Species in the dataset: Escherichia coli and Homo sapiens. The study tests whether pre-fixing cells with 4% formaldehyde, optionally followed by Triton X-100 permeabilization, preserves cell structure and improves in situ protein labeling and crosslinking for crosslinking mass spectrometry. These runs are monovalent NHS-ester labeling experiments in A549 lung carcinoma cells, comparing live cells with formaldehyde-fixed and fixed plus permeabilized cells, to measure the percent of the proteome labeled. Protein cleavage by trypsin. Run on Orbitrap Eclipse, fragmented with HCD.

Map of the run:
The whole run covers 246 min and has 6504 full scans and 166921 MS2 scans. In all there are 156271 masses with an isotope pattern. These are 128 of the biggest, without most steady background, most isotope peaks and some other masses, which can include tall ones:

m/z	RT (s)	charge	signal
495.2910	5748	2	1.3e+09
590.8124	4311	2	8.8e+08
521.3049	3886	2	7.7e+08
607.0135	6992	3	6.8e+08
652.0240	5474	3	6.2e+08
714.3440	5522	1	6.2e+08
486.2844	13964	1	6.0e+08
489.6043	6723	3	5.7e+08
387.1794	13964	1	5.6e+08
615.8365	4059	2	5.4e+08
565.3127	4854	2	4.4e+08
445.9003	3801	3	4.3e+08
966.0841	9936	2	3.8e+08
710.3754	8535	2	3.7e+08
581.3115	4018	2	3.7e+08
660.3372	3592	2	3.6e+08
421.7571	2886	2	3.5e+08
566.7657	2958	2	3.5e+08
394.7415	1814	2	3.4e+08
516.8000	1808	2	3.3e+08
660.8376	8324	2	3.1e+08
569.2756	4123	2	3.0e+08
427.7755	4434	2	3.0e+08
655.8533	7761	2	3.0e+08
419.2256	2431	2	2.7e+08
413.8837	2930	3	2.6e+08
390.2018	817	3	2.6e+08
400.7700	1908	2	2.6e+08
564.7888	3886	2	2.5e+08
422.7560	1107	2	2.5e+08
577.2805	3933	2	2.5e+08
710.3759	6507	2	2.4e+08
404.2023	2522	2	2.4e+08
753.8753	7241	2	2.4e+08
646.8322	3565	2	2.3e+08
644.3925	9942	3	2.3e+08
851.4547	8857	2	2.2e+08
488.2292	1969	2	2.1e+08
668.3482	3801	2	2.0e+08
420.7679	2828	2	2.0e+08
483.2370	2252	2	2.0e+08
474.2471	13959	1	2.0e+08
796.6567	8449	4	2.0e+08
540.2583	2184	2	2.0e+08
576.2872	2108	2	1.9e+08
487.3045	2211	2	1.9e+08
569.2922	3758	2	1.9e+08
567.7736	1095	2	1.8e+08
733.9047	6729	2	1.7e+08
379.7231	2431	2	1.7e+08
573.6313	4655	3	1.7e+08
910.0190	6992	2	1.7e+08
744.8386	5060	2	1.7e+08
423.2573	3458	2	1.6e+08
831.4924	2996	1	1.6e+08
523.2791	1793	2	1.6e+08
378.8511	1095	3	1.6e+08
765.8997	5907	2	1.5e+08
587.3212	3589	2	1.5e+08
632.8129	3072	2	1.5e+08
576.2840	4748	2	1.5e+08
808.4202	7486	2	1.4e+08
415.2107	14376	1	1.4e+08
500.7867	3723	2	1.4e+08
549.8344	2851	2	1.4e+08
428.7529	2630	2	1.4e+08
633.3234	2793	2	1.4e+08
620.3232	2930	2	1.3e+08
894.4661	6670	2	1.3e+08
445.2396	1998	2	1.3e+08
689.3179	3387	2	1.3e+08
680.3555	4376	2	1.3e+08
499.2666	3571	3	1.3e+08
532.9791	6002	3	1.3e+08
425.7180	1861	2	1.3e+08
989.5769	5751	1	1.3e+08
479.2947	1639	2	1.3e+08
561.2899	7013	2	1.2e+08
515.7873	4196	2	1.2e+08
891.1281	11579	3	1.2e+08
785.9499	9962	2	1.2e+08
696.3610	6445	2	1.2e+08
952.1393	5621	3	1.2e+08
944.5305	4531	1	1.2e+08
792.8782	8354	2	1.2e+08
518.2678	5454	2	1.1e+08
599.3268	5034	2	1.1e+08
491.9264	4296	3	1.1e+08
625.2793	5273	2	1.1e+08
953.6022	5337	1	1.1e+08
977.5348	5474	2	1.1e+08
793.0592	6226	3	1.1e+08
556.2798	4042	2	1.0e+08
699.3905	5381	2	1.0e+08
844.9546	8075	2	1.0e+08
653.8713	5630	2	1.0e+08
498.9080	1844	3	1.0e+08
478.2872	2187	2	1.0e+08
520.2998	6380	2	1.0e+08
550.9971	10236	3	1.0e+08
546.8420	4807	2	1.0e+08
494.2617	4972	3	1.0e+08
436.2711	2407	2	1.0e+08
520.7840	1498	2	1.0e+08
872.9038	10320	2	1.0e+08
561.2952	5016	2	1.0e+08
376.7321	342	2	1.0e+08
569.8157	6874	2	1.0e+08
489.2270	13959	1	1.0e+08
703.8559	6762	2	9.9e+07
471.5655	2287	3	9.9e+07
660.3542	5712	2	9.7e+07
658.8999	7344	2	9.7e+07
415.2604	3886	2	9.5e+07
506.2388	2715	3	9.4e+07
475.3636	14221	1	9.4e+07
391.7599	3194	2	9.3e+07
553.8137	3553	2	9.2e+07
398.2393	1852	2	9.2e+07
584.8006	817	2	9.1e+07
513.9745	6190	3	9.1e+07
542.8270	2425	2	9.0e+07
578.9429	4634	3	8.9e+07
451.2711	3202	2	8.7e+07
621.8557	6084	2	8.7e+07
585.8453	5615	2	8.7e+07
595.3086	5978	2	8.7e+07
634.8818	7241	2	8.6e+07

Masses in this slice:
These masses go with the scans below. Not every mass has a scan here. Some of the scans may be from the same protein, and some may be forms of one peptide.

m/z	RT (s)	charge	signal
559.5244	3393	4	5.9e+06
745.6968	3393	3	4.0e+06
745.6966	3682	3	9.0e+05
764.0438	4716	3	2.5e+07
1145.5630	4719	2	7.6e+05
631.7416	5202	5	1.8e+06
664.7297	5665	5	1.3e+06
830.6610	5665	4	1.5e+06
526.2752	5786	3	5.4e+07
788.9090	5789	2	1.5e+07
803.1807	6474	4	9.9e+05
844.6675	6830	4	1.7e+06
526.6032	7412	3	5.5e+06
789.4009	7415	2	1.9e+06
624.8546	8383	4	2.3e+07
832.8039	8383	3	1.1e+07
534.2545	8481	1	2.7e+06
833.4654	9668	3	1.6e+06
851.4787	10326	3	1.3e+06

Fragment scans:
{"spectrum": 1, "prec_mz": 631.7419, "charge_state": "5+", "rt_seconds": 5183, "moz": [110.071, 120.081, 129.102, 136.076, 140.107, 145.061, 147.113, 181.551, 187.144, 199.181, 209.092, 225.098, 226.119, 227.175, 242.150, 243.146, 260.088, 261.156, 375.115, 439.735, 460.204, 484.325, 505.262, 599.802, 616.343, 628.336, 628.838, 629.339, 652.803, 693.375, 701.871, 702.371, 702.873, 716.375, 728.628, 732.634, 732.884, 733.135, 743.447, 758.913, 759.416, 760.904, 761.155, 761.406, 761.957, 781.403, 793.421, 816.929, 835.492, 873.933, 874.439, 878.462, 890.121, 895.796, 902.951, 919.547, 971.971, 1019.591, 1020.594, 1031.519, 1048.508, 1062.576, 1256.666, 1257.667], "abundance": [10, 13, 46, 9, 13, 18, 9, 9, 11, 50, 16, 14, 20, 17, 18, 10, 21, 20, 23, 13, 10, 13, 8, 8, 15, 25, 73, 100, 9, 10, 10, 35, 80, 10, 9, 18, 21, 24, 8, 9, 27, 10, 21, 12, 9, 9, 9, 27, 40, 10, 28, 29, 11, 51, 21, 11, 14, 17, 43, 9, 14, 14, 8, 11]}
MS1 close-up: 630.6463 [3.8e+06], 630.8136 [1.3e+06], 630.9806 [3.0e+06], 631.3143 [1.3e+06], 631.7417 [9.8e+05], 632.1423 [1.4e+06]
Peak labels: 110.071 = Imm-H, 129.102 = y1-H2O, 136.076 = Imm-Y, 147.113 = y1, 199.181 = a2, 227.175 = b2, 439.735 = y7 2+, 505.262 = y4, 652.803 = y10 2+, 759.416 = b19 3+, 781.403 = y6, 878.462 = y7, 971.971 = y16 2+
Candidates, best first:
1) LLNK[+56.0262]PGLKYKPVTNQVEC[+57.0215]HPYLTQEK picked at isotope +1	0.20
2) LLNKPGLK[+56.0262]YKPVTNQVEC[+57.0215]HPYLTQEK picked at isotope +1	0.10
3) LLNKPGLKYK[+56.0262]PVTNQVEC[+57.0215]HPYLTQEK picked at isotope +1	0.05
The doubt is over which residue is modified.

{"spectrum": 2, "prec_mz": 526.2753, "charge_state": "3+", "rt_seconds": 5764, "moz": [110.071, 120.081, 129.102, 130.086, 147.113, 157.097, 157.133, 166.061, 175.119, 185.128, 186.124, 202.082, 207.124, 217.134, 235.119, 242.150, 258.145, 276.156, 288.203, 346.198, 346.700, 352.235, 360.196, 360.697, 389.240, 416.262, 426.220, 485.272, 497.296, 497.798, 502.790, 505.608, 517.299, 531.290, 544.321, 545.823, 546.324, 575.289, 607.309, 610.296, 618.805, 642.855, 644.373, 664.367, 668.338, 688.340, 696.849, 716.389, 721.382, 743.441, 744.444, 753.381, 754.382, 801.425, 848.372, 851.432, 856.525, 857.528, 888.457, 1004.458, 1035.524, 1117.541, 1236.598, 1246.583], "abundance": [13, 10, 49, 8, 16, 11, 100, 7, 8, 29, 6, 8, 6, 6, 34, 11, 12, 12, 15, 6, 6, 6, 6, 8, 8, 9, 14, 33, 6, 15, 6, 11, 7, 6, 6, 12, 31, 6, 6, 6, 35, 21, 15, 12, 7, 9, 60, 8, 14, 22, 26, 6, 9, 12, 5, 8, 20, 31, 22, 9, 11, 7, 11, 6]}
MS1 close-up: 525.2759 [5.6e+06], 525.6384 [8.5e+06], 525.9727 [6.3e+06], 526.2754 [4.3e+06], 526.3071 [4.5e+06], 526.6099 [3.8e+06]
Peak labels: 110.071 = Imm-H, 120.081 = Imm-F, 129.102 = y1-H2O, 130.086 = y1-NH3, 147.113 = y1, 157.097 = internal GV, 157.133 = a2, 185.128 = b2, 202.082 = internal SN, 242.150 = b3, 258.145 = y2-H2O, 276.156 = y2, 389.240 = y3, 517.299 = y4, 575.289 = y9 2+, 610.296 = y10-NH3 2+, 618.805 = y10 2+, 664.367 = y5, 668.338 = y11 2+, 688.340 = y12-NH3 2+, 696.849 = y12 2+, 801.425 = y6, 888.457 = y7, 1035.524 = y8, 1236.598 = y10
Candidates, best first:
1) ALGVSNFSHFQIEK	0.99
Likely also present: AGKLDPHLVLDQLR (3+), giving 175.119 = y1, 288.203 = y2, 416.262 = y3, 485.272 = b5, 531.290 = y4, 644.373 = y5, 743.441 = y6, 856.525 = y7

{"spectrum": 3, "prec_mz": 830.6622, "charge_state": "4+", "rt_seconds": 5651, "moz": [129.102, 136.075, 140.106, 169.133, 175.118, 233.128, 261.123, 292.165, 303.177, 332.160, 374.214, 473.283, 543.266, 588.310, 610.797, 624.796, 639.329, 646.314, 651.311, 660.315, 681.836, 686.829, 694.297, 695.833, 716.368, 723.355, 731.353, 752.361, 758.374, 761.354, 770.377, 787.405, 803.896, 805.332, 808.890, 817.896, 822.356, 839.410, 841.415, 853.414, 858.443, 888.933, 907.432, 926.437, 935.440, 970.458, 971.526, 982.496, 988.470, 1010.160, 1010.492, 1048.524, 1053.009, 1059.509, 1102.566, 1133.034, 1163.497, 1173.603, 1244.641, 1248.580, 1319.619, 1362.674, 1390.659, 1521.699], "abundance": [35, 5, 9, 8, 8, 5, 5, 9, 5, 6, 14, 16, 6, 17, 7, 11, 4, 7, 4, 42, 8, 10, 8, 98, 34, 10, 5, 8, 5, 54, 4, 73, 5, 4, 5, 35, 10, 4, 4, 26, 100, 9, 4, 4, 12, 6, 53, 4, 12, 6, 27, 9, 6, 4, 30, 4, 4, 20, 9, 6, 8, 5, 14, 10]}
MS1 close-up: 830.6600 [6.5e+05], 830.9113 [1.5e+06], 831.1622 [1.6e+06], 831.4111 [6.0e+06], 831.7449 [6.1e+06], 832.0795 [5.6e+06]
Peak labels: 129.102 = y1-H2O, 136.075 = Imm-Y, 292.165 = b2, 694.297 = y5, 805.332 = y6-NH3, 822.356 = y6, 907.432 = b15-NH3 2+, 935.440 = y7, 982.496 = y15 2+, 1010.160 = y24 3+, 1048.524 = y8
Candidates, best first:
1) YKPVTNQVEC[+57.0215]HPYLTQEK[+56.0262]LIQYC[+57.0215]HSK	0.35

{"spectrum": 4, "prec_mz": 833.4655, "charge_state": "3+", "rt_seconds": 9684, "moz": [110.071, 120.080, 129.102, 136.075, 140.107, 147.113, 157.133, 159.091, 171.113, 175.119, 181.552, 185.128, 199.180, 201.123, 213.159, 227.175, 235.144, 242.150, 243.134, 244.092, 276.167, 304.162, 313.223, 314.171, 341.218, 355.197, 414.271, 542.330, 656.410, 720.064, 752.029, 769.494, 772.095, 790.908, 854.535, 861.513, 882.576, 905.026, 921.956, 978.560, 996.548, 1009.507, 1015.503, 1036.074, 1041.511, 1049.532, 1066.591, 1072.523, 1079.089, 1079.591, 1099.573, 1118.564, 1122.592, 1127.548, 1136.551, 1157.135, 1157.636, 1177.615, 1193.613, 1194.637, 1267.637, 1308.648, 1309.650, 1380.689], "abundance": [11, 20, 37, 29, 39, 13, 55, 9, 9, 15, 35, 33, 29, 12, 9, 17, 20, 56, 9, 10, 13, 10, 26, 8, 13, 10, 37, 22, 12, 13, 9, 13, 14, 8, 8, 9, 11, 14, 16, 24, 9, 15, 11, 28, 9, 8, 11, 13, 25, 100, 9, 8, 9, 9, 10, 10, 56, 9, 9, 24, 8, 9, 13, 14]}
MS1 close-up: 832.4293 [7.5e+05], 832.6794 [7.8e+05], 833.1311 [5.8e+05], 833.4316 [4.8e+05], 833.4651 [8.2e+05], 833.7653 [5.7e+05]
Peak labels: 110.071 = Imm-H, 120.080 = Imm-F, 129.102 = y1-H2O, 147.113 = y1, 157.133 = a2, 185.128 = b2, 242.150 = b3, 313.223 = a4, 341.218 = b4, 414.271 = y4, 656.410 = y6, 769.494 = y7, 772.095 = y20 3+, 882.576 = y8, 1036.074 = y17 2+, 1079.591 = y18 2+, 1157.636 = y20 2+
Candidates, best first:
1) ALGVSNFSHFQIEK[+58.0055]LLNKPGLK	0.35

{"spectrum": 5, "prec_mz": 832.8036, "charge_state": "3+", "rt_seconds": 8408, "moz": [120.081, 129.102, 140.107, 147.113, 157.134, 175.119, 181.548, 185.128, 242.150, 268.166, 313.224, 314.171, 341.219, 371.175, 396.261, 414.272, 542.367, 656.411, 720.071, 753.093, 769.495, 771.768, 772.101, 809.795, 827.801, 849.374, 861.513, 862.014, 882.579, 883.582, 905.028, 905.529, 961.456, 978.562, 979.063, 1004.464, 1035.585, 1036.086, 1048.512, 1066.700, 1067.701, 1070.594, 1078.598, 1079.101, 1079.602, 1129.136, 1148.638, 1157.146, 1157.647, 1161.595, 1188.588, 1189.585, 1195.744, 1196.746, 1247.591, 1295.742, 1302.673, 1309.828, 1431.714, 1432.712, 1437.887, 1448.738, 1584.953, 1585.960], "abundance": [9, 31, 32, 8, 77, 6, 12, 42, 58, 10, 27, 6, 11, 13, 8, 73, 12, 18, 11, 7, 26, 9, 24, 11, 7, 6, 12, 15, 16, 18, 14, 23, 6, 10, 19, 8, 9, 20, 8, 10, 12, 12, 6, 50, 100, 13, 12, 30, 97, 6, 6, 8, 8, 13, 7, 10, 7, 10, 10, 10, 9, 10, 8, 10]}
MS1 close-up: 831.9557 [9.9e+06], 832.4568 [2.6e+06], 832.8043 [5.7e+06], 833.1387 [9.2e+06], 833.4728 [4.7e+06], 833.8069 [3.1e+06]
Compared with scan 2, this peptide measures about 919.58 Da heavier. Recurring here: that scan's b2, b3 and y1. Moved by the same mass, divided by the ion's charge: scan 2's y2 to 1195.744 (y10 here), y10 2+ to 1078.598 (y18 2+ here).
Peak labels: 120.081 = Imm-F, 129.102 = y1-H2O, 147.113 = y1, 157.134 = a2, 185.128 = b2, 242.150 = b3, 268.166 = internal PGL, 313.224 = a4, 341.219 = b4, 396.261 = y4-H2O, 414.272 = y4, 542.367 = y5, 656.411 = y6, 769.495 = y7, 882.579 = y8, 1066.700 = y9, 1067.701 = y9 iso1, 1078.598 = y18 2+, 1188.588 = b11, 1189.585 = b11 iso1, 1195.744 = y10
Candidates, best first:
1) ALGVSNFSHFQIEK[+56.0262]LLNKPGLK	0.90

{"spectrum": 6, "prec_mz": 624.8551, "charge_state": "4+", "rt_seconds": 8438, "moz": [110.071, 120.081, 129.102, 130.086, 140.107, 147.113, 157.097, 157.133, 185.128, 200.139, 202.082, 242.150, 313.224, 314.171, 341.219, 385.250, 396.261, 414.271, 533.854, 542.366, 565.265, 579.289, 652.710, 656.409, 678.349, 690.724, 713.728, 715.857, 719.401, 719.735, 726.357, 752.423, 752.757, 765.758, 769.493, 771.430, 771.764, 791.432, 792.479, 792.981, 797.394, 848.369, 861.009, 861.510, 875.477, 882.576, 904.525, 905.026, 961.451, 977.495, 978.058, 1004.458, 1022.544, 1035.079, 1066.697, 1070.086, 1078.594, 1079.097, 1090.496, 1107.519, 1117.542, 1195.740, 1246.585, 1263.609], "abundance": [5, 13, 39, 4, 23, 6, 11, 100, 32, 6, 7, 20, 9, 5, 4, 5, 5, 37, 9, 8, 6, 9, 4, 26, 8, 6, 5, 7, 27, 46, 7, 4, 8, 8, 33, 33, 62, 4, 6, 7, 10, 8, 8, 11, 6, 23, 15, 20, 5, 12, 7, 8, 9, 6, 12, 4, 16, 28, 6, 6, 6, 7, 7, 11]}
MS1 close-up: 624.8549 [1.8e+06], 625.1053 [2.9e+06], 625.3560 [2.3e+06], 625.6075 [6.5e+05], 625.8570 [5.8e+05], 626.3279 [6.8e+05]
Same neutral mass as scan 5, at another charge. Shared peaks include scan 5's y4, y5, y6, y7, y8, y9, y10 and y18 2+.
Peak labels: 110.071 = Imm-H, 120.081 = Imm-F, 129.102 = y1-H2O, 130.086 = y1-NH3, 147.113 = y1, 157.097 = internal GV, 157.133 = a2, 185.128 = b2, 202.082 = internal SN, 242.150 = b3, 313.224 = a4, 314.171 = internal EK[+56.0262], 341.219 = b4, 385.250 = y7 2+, 396.261 = y4-H2O, 414.271 = y4, 533.854 = y9 2+, 542.366 = y5, 656.409 = y6, 715.857 = b13 2+, 719.401 = y18 3+, 719.735 = y18 3+ iso1, 752.423 = y19 3+, 752.757 = y19 3+ iso1, 769.493 = y7, 771.430 = y20 3+, 771.764 = y20 3+ iso1, 792.479 = y13 2+, 792.981 = y13 2+ iso1, 861.009 = y14 2+, 861.510 = y14 2+ iso1, 882.576 = y8, 904.525 = y15 2+, 905.026 = y15 2+ iso1, 978.058 = y16 2+, 1035.079 = y17 2+, 1066.697 = y9, 1070.086 = y18-NH3 2+, 1078.594 = y18 2+, 1079.097 = y18 2+ iso1, 1195.740 = y10
Candidates, best first:
1) ALGVSNFSHFQIEK[+56.0262]LLNKPGLK	0.90

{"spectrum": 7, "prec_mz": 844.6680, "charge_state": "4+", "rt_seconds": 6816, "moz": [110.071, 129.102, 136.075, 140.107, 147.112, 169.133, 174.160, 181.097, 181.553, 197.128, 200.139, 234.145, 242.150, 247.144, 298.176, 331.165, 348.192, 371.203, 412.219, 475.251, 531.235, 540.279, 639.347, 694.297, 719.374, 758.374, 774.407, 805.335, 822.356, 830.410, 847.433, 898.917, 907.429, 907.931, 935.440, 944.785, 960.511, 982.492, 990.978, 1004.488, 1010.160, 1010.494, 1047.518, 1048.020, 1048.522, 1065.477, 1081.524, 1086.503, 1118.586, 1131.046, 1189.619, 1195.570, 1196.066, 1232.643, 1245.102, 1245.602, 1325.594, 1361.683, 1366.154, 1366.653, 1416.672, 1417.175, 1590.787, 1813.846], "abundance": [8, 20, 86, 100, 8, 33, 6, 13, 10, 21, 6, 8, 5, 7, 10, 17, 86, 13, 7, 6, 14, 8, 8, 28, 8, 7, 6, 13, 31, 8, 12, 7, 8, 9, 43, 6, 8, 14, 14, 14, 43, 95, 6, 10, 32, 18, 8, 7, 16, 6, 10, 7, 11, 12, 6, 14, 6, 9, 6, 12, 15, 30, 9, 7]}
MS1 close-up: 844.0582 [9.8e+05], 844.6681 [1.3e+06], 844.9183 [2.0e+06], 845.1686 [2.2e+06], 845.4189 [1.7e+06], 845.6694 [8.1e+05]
Peak labels: 110.071 = Imm-H, 129.102 = y1-H2O, 136.075 = Imm-Y, 147.112 = y1, 169.133 = internal PV-CO, 197.128 = internal PV, 234.145 = y2, 242.150 = internal IQ, 298.176 = internal PVT, 331.165 = b2-NH3, 348.192 = b2, 371.203 = y3, 412.219 = internal PVTN, 475.251 = internal PYLT, 531.235 = y4, 540.279 = internal PVTNQ, 639.347 = internal PVTNQV, 694.297 = y5, 805.335 = y6-NH3, 822.356 = y6, 830.410 = y19 3+, 935.440 = y7, 944.785 = y22 3+, 982.492 = y15 2+, 1010.160 = y24 3+, 1010.494 = y24 3+ iso1, 1048.522 = y8, 1131.046 = y17 2+, 1195.570 = y18 2+, 1196.066 = y18 2+ iso1, 1232.643 = y9, 1245.102 = y19 2+, 1245.602 = y19 2+ iso1, 1361.683 = y10, 1366.154 = y21 2+, 1366.653 = y21 2+ iso1, 1416.672 = y22 2+, 1417.175 = y22 2+ iso1, 1590.787 = y12
Candidates, best first:
1) YK[+56.0262]PVTNQVEC[+57.0215]HPYLTQEK[+56.0262]LIQYC[+57.0215]HSK	0.90

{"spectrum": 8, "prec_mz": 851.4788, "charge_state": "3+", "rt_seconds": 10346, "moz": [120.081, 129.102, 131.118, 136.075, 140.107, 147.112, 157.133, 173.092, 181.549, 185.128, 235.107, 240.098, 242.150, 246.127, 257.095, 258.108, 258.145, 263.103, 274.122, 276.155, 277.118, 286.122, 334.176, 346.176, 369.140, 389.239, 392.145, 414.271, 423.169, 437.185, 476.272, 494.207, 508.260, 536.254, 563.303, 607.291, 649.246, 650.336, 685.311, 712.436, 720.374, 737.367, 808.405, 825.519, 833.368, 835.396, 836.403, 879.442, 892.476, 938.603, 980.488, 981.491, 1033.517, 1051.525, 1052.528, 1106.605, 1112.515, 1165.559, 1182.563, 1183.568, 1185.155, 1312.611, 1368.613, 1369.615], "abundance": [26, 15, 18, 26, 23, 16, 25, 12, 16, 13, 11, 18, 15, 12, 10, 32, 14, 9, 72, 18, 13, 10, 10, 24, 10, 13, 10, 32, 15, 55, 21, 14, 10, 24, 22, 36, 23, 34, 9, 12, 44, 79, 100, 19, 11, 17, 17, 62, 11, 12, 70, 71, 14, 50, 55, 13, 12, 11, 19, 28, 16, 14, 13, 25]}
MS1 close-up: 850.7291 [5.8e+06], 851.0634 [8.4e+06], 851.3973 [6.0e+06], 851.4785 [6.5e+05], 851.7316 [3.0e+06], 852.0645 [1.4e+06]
Peak labels: 120.081 = Imm-F, 129.102 = y1-H2O, 147.112 = y1, 157.133 = a2, 185.128 = b2, 242.150 = b3, 414.271 = y4, 712.436 = y6, 825.519 = y7, 938.603 = y8, 1106.605 = y18 2+
Candidates, best first:
1) ALGVSNFSHFQIEK[+56.0262]LLNK[+56.0262]PGLK	0.35

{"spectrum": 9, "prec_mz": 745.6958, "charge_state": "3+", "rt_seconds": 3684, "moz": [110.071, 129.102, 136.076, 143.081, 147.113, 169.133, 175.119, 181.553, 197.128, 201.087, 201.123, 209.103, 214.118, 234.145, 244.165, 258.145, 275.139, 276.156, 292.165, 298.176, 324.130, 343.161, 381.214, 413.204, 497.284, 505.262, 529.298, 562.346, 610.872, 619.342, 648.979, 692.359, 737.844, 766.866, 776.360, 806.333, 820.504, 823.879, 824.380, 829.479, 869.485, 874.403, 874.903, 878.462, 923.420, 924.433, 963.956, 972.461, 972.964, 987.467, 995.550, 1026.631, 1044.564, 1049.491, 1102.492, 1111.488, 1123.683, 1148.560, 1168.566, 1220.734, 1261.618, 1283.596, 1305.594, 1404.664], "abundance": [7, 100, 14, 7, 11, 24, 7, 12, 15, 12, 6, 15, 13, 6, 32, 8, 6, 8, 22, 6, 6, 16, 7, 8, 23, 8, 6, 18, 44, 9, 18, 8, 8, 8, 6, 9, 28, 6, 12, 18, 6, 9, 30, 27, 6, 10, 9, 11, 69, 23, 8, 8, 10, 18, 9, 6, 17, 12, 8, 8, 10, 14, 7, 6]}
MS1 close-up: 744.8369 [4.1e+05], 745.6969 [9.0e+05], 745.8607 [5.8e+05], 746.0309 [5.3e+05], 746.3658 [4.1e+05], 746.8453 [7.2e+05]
Peak labels: 110.071 = Imm-H, 129.102 = y1-H2O, 136.076 = Imm-Y, 147.113 = y1, 258.145 = y2-H2O, 275.139 = b2-NH3, 276.156 = y2, 292.165 = b2, 505.262 = y4, 823.879 = y13 2+, 874.403 = y14 2+, 878.462 = y7, 963.956 = y16-NH3 2+, 972.461 = y16 2+
Candidates, best first:
1) YKPVTN[+0.9840]QVEC[+57.0215]HPYLTQEK	0.65
2) YKPVTNQ[+0.9840]VEC[+57.0215]HPYLTQEK	0.15
The doubt is over which residue is modified.

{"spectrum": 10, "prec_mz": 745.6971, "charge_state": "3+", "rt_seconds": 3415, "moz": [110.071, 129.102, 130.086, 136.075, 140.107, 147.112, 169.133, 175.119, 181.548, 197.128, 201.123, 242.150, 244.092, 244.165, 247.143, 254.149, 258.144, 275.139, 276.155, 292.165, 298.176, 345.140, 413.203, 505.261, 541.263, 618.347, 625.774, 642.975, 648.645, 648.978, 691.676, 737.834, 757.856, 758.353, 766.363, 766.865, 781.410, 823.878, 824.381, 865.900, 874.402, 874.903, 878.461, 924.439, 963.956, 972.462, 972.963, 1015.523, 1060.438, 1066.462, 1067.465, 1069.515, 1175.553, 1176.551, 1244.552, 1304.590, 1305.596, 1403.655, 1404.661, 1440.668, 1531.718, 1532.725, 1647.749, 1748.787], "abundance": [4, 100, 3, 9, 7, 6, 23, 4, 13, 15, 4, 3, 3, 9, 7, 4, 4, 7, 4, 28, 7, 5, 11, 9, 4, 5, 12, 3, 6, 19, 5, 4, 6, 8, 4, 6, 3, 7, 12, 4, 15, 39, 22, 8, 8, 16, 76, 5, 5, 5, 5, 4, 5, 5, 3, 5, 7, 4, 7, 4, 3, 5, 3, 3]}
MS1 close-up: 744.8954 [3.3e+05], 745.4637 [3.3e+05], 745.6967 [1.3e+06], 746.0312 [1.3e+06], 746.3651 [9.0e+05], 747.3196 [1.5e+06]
Peak labels: 110.071 = Imm-H, 129.102 = y1-H2O, 130.086 = y1-NH3, 136.075 = Imm-Y, 147.112 = y1, 258.144 = y2-H2O, 275.139 = b2-NH3, 276.155 = y2, 292.165 = b2, 298.176 = internal PVT, 345.140 = internal TN[+0.9840]Q, 413.203 = internal PVTN[+0.9840], 505.261 = y4, 541.263 = internal PVTN[+0.9840]Q, 618.347 = y5, 648.645 = y16 3+, 757.856 = y12-NH3 2+, 758.353 = y12-NH3 2+ iso1, 766.363 = y12 2+, 766.865 = y12 2+ iso1, 781.410 = y6, 823.878 = y13 2+, 824.381 = y13 2+ iso1, 874.402 = y14 2+, 878.461 = y7, 963.956 = y16-NH3 2+, 972.462 = y16 2+, 1015.523 = y8, 1175.553 = y9, 1176.551 = y9 iso1, 1304.590 = y10, 1305.596 = y10 iso1, 1403.655 = y11, 1531.718 = y12, 1532.725 = y12 iso1
Candidates, best first:
1) YKPVTN[+0.9840]QVEC[+57.0215]HPYLTQEK	0.98

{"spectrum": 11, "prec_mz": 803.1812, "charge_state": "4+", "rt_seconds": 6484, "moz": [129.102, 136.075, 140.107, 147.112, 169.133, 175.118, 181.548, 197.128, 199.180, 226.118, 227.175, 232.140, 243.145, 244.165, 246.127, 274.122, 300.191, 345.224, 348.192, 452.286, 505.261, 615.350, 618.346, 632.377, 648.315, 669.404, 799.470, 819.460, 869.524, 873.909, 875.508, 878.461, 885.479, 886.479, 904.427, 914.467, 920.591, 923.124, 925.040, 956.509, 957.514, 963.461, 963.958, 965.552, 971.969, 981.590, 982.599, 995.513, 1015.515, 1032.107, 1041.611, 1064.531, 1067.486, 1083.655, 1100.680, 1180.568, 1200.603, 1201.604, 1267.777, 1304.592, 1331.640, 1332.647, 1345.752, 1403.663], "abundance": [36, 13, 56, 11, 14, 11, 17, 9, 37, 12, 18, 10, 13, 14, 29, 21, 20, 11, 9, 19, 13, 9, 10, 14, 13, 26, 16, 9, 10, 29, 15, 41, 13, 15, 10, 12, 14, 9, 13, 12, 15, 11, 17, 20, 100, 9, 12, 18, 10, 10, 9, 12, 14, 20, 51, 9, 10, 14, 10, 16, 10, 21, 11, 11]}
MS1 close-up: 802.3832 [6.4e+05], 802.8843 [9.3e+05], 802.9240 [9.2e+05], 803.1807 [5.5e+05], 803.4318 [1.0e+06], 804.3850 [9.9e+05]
Against scan 10, the neutral mass is about 974.63 Da heavier. Recurring here: scan 10's y1, y4, y5, y7, y8, y10 and y11.
Peak labels: 129.102 = y1-H2O, 136.075 = Imm-Y, 147.112 = y1, 199.180 = a2, 227.175 = b2, 452.286 = b4-NH3, 505.261 = y4, 615.350 = internal PGLK[+56.0262]Y, 618.346 = y5, 648.315 = y16 3+, 799.470 = internal PGLK[+56.0262]YK[+56.0262], 873.909 = y14 2+, 878.461 = y7, 914.467 = y22 3+, 920.591 = b8, 963.461 = y16-NH3 2+, 963.958 = y16-NH3 2+ iso1, 971.969 = y16 2+, 1015.515 = y8, 1083.655 = b9, 1267.777 = b10, 1304.592 = y10, 1403.663 = y11
Candidates, best first:
1) LLNKPGLK[+56.0262]YK[+56.0262]PVTNQVEC[+57.0215]HPYLTQEK	0.85

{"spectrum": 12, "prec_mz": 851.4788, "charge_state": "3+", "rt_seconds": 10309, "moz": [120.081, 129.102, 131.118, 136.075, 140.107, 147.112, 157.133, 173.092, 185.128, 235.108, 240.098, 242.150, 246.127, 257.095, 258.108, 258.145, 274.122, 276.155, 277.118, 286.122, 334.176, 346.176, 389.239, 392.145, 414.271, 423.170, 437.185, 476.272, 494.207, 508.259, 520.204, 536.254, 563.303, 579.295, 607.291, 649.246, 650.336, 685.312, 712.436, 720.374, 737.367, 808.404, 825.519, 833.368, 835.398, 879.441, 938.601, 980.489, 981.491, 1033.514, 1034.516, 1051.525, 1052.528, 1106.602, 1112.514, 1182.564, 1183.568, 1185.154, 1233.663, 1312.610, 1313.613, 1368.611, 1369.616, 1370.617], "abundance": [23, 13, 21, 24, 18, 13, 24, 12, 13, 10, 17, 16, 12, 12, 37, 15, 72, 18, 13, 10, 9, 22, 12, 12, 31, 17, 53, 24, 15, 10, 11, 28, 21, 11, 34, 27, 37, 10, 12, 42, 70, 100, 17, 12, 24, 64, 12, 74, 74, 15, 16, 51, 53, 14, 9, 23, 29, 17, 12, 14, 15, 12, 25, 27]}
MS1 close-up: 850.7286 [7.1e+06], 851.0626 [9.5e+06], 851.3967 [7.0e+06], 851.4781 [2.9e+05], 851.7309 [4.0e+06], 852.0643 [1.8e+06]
Peak labels: 120.081 = Imm-F, 129.102 = y1-H2O, 147.112 = y1, 157.133 = a2, 185.128 = b2, 242.150 = b3, 414.271 = y4, 712.436 = y6, 825.519 = y7, 938.601 = y8, 1106.602 = y18 2+
Candidates, best first:
1) ALGVSNFSHFQIEK[+56.0262]LLNK[+56.0262]PGLK	0.35

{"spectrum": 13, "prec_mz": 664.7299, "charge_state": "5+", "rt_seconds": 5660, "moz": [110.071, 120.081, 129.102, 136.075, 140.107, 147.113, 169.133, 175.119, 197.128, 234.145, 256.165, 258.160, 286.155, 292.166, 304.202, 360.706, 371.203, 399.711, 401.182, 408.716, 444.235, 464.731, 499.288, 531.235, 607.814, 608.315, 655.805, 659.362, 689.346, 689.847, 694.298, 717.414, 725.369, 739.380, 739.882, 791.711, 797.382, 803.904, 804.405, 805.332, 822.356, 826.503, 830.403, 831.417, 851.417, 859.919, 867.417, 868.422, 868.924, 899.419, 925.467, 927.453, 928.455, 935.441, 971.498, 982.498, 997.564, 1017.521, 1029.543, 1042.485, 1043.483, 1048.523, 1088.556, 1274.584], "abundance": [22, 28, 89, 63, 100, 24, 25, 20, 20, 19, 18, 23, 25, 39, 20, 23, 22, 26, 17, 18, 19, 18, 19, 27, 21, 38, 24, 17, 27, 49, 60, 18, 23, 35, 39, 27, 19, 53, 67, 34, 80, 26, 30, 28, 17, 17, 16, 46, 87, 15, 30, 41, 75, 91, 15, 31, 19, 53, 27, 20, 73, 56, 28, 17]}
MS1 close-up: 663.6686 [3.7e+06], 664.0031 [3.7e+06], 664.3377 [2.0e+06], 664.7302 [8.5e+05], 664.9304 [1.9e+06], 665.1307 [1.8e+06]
Peak labels: 110.071 = Imm-H, 129.102 = y1-H2O, 136.075 = Imm-Y, 147.113 = y1, 234.145 = y2, 292.166 = b2, 371.203 = y3, 531.235 = y4, 608.315 = y9-NH3 2+, 694.298 = y5, 797.382 = y18 3+, 805.332 = y6-NH3, 822.356 = y6, 830.403 = y19 3+, 925.467 = y14-NH3 2+, 935.441 = y7, 982.498 = y15 2+, 1048.523 = y8
Candidates, best first:
1) YKPVTNQVEC[+57.0215]HPYLTQEK[+56.0262]LIQYC[+57.0215]HSK	0.25

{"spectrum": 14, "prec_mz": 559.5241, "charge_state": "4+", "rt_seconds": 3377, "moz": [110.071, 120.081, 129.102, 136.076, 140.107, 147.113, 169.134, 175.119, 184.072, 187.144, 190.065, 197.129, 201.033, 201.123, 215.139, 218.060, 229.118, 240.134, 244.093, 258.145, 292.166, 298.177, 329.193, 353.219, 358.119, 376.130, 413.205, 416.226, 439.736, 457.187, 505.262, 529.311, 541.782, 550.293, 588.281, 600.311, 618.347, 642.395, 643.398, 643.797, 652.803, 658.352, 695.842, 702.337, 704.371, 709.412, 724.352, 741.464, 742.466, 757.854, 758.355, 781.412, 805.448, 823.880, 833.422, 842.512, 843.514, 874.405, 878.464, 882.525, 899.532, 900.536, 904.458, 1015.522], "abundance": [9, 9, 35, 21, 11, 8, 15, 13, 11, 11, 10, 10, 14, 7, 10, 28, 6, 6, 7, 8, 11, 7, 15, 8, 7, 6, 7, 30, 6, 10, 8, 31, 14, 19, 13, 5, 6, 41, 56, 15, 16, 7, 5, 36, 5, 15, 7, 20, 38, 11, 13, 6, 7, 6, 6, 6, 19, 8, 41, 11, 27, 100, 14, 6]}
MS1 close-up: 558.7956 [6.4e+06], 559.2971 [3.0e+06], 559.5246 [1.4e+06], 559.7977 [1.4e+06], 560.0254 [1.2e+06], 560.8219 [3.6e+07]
The same neutral mass as scan 10, in a different charge state. Recurring here: scan 10's y1, y4, y5, y6, y7, y8, y13 2+ and y14 2+.
Peak labels: 110.071 = Imm-H, 129.102 = y1-H2O, 136.076 = Imm-Y, 147.113 = y1, 258.145 = y2-H2O, 292.166 = b2, 298.177 = internal PVT, 413.205 = internal PVTN[+0.9840], 439.736 = y7 2+, 505.262 = y4, 588.281 = y9 2+, 618.347 = y5, 643.797 = y10-H2O 2+, 652.803 = y10 2+, 702.337 = y11 2+, 757.854 = y12-NH3 2+, 758.355 = y12-NH3 2+ iso1, 781.412 = y6, 823.880 = y13 2+, 874.405 = y14 2+, 878.464 = y7, 1015.522 = y8
Candidates, best first:
1) YKPVTN[+0.9840]QVEC[+57.0215]HPYLTQEK	0.95

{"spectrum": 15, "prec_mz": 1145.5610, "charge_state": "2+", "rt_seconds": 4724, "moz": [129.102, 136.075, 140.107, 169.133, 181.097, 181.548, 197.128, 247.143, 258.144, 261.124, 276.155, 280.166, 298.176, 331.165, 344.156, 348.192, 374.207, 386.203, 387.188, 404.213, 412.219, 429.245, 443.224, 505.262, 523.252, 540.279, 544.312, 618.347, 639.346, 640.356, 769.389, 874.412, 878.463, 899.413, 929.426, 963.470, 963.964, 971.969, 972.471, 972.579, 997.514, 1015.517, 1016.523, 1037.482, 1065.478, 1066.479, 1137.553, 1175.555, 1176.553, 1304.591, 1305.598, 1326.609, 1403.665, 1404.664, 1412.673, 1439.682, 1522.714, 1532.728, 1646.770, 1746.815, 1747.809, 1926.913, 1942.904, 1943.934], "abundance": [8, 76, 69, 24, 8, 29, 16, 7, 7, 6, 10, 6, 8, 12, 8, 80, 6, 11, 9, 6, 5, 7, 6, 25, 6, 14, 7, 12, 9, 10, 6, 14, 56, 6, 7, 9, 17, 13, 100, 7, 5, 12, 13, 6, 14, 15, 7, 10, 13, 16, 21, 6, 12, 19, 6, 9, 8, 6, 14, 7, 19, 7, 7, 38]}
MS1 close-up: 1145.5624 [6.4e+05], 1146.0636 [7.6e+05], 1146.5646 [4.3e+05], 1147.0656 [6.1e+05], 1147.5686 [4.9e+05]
Relative to scan 11, this peptide measures about 919.59 Da lighter. Recurring here: that scan's y4, y5, y7, y8, y10, y11 and y16 2+. Shifted by that mass: that scan's b10 to 348.192 (b2 here).
Peak labels: 129.102 = y1-H2O, 136.075 = Imm-Y, 258.144 = y2-H2O, 276.155 = y2, 280.166 = internal PVT-H2O, 298.176 = internal PVT, 331.165 = b2-NH3, 344.156 = internal TNQ, 348.192 = b2, 374.207 = internal PYL, 386.203 = y3-H2O, 387.188 = y3-NH3, 404.213 = y3, 412.219 = internal PVTN, 443.224 = internal VTNQ, 505.262 = y4, 540.279 = internal PVTNQ, 544.312 = b4, 618.347 = y5, 639.346 = internal PVTNQV, 878.463 = y7, 971.969 = y16 2+, 997.514 = y8-H2O, 1015.517 = y8, 1016.523 = y8 iso1, 1175.555 = y9, 1176.553 = y9 iso1, 1304.591 = y10, 1305.598 = y10 iso1, 1403.665 = y11, 1404.664 = y11 iso1, 1412.673 = b11, 1746.815 = y14
Candidates, best first:
1) YK[+56.0262]PVTNQVEC[+57.0215]HPYLTQEK	0.90

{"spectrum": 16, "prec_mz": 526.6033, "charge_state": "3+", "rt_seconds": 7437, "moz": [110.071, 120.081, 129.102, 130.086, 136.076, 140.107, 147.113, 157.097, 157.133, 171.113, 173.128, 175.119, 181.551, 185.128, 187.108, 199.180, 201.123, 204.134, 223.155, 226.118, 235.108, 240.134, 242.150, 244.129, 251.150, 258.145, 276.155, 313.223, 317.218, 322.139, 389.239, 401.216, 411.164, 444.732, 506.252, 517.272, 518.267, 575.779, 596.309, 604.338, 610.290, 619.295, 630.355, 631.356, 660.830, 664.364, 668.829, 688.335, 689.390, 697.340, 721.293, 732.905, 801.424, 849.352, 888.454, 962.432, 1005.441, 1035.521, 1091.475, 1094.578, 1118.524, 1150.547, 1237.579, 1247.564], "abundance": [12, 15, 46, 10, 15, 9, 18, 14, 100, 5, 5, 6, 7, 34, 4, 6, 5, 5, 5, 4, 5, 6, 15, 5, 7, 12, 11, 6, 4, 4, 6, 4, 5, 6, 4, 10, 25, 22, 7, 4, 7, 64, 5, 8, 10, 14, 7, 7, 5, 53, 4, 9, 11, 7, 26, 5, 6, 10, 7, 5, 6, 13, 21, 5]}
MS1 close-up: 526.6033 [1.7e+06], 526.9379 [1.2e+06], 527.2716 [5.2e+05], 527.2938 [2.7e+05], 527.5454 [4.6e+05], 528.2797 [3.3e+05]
Relative to scan 2, the neutral mass is about 0.98 Da heavier. Recurring here: scan 2's b3, y1, y2, y3, y5, y6, y7 and y8. Shifted by that mass, divided by the ion's charge: that scan's y9 2+ to 575.779, y10 to 1237.579, y10 2+ to 619.295, y11 2+ to 668.829, y12 2+ to 697.340.
Peak labels: 110.071 = Imm-H, 120.081 = Imm-F, 129.102 = y1-H2O, 130.086 = y1-NH3, 147.113 = y1, 157.097 = internal GV, 157.133 = a2, 171.113 = internal LG, 185.128 = b2, 187.108 = internal VS, 226.118 = internal GVS-H2O, 235.108 = internal FS, 242.150 = b3, 244.129 = internal GVS, 258.145 = y2-H2O, 276.155 = y2, 389.239 = y3, 401.216 = y6 2+, 444.732 = y7 2+, 518.267 = y8 2+, 575.779 = y9 2+, 610.290 = y10-H2O 2+, 619.295 = y10 2+, 664.364 = y5, 668.829 = y11 2+, 688.335 = y12-H2O 2+, 697.340 = y12 2+, 801.424 = y6, 888.454 = y7, 1035.521 = y8, 1150.547 = y9, 1237.579 = y10
Candidates, best first:
1) ALGVSN[+0.9840]FSHFQIEK	0.99

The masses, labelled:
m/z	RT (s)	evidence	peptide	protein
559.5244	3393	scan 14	YKPVTN[+0.9840]QVEC[+57.0215]HPYLTQEK	AKR1B10 (or a close relative)
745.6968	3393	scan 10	YKPVTN[+0.9840]QVEC[+57.0215]HPYLTQEK	AKR1B10 (or a close relative)
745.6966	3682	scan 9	YKPVTN[+0.9840]QVEC[+57.0215]HPYLTQEK (site uncertain)	AKR1B10 (or a close relative)
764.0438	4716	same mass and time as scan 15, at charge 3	YK[+56.0262]PVTNQVEC[+57.0215]HPYLTQEK	AKR1B10 (or a close relative)
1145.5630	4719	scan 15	YK[+56.0262]PVTNQVEC[+57.0215]HPYLTQEK	AKR1B10 (or a close relative)
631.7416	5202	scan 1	LLNK[+56.0262]PGLKYKPVTNQVEC[+57.0215]HPYLTQEK picked at isotope +1 (only a guess)	AKR1B10 (or a close relative), if the peptide is right
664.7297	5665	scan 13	YKPVTNQVEC[+57.0215]HPYLTQEK[+56.0262]LIQYC[+57.0215]HSK (only a guess)	AKR1B10 (or a close relative), if the peptide is right
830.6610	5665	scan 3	YKPVTNQVEC[+57.0215]HPYLTQEK[+56.0262]LIQYC[+57.0215]HSK (only a guess)	AKR1B10 (or a close relative), if the peptide is right
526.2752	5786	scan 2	ALGVSNFSHFQIEK	AKR1B10
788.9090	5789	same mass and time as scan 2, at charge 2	ALGVSNFSHFQIEK	AKR1B10
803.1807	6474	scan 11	LLNKPGLK[+56.0262]YK[+56.0262]PVTNQVEC[+57.0215]HPYLTQEK	AKR1B10 (or a close relative)
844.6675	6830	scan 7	YK[+56.0262]PVTNQVEC[+57.0215]HPYLTQEK[+56.0262]LIQYC[+57.0215]HSK	AKR1B10 (or a close relative)
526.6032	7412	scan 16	ALGVSN[+0.9840]FSHFQIEK	AKR1B10
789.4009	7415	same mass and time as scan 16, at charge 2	ALGVSN[+0.9840]FSHFQIEK	AKR1B10
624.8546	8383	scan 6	ALGVSNFSHFQIEK[+56.0262]LLNKPGLK	AKR1B10
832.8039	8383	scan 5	ALGVSNFSHFQIEK[+56.0262]LLNKPGLK	AKR1B10
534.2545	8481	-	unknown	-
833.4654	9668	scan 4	ALGVSNFSHFQIEK[+58.0055]LLNKPGLK (only a guess)	AKR1B10, if the peptide is right
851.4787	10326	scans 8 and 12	ALGVSNFSHFQIEK[+56.0262]LLNK[+56.0262]PGLK (only a guess)	AKR1B10, if the peptide is right

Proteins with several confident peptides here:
- Scans 2, 5, 6, 7, 9, 10, 11, 14, 15 and 16: 5 peptides of Aldo-keto reductase family 1 member B10 (AKR1B10, O60218). These scans cover residues 156-203 of its 316 residues. 3 of the peptides could also come from a close relative. Scans 1, 3, 4, 8, 12 and 13 may belong here too.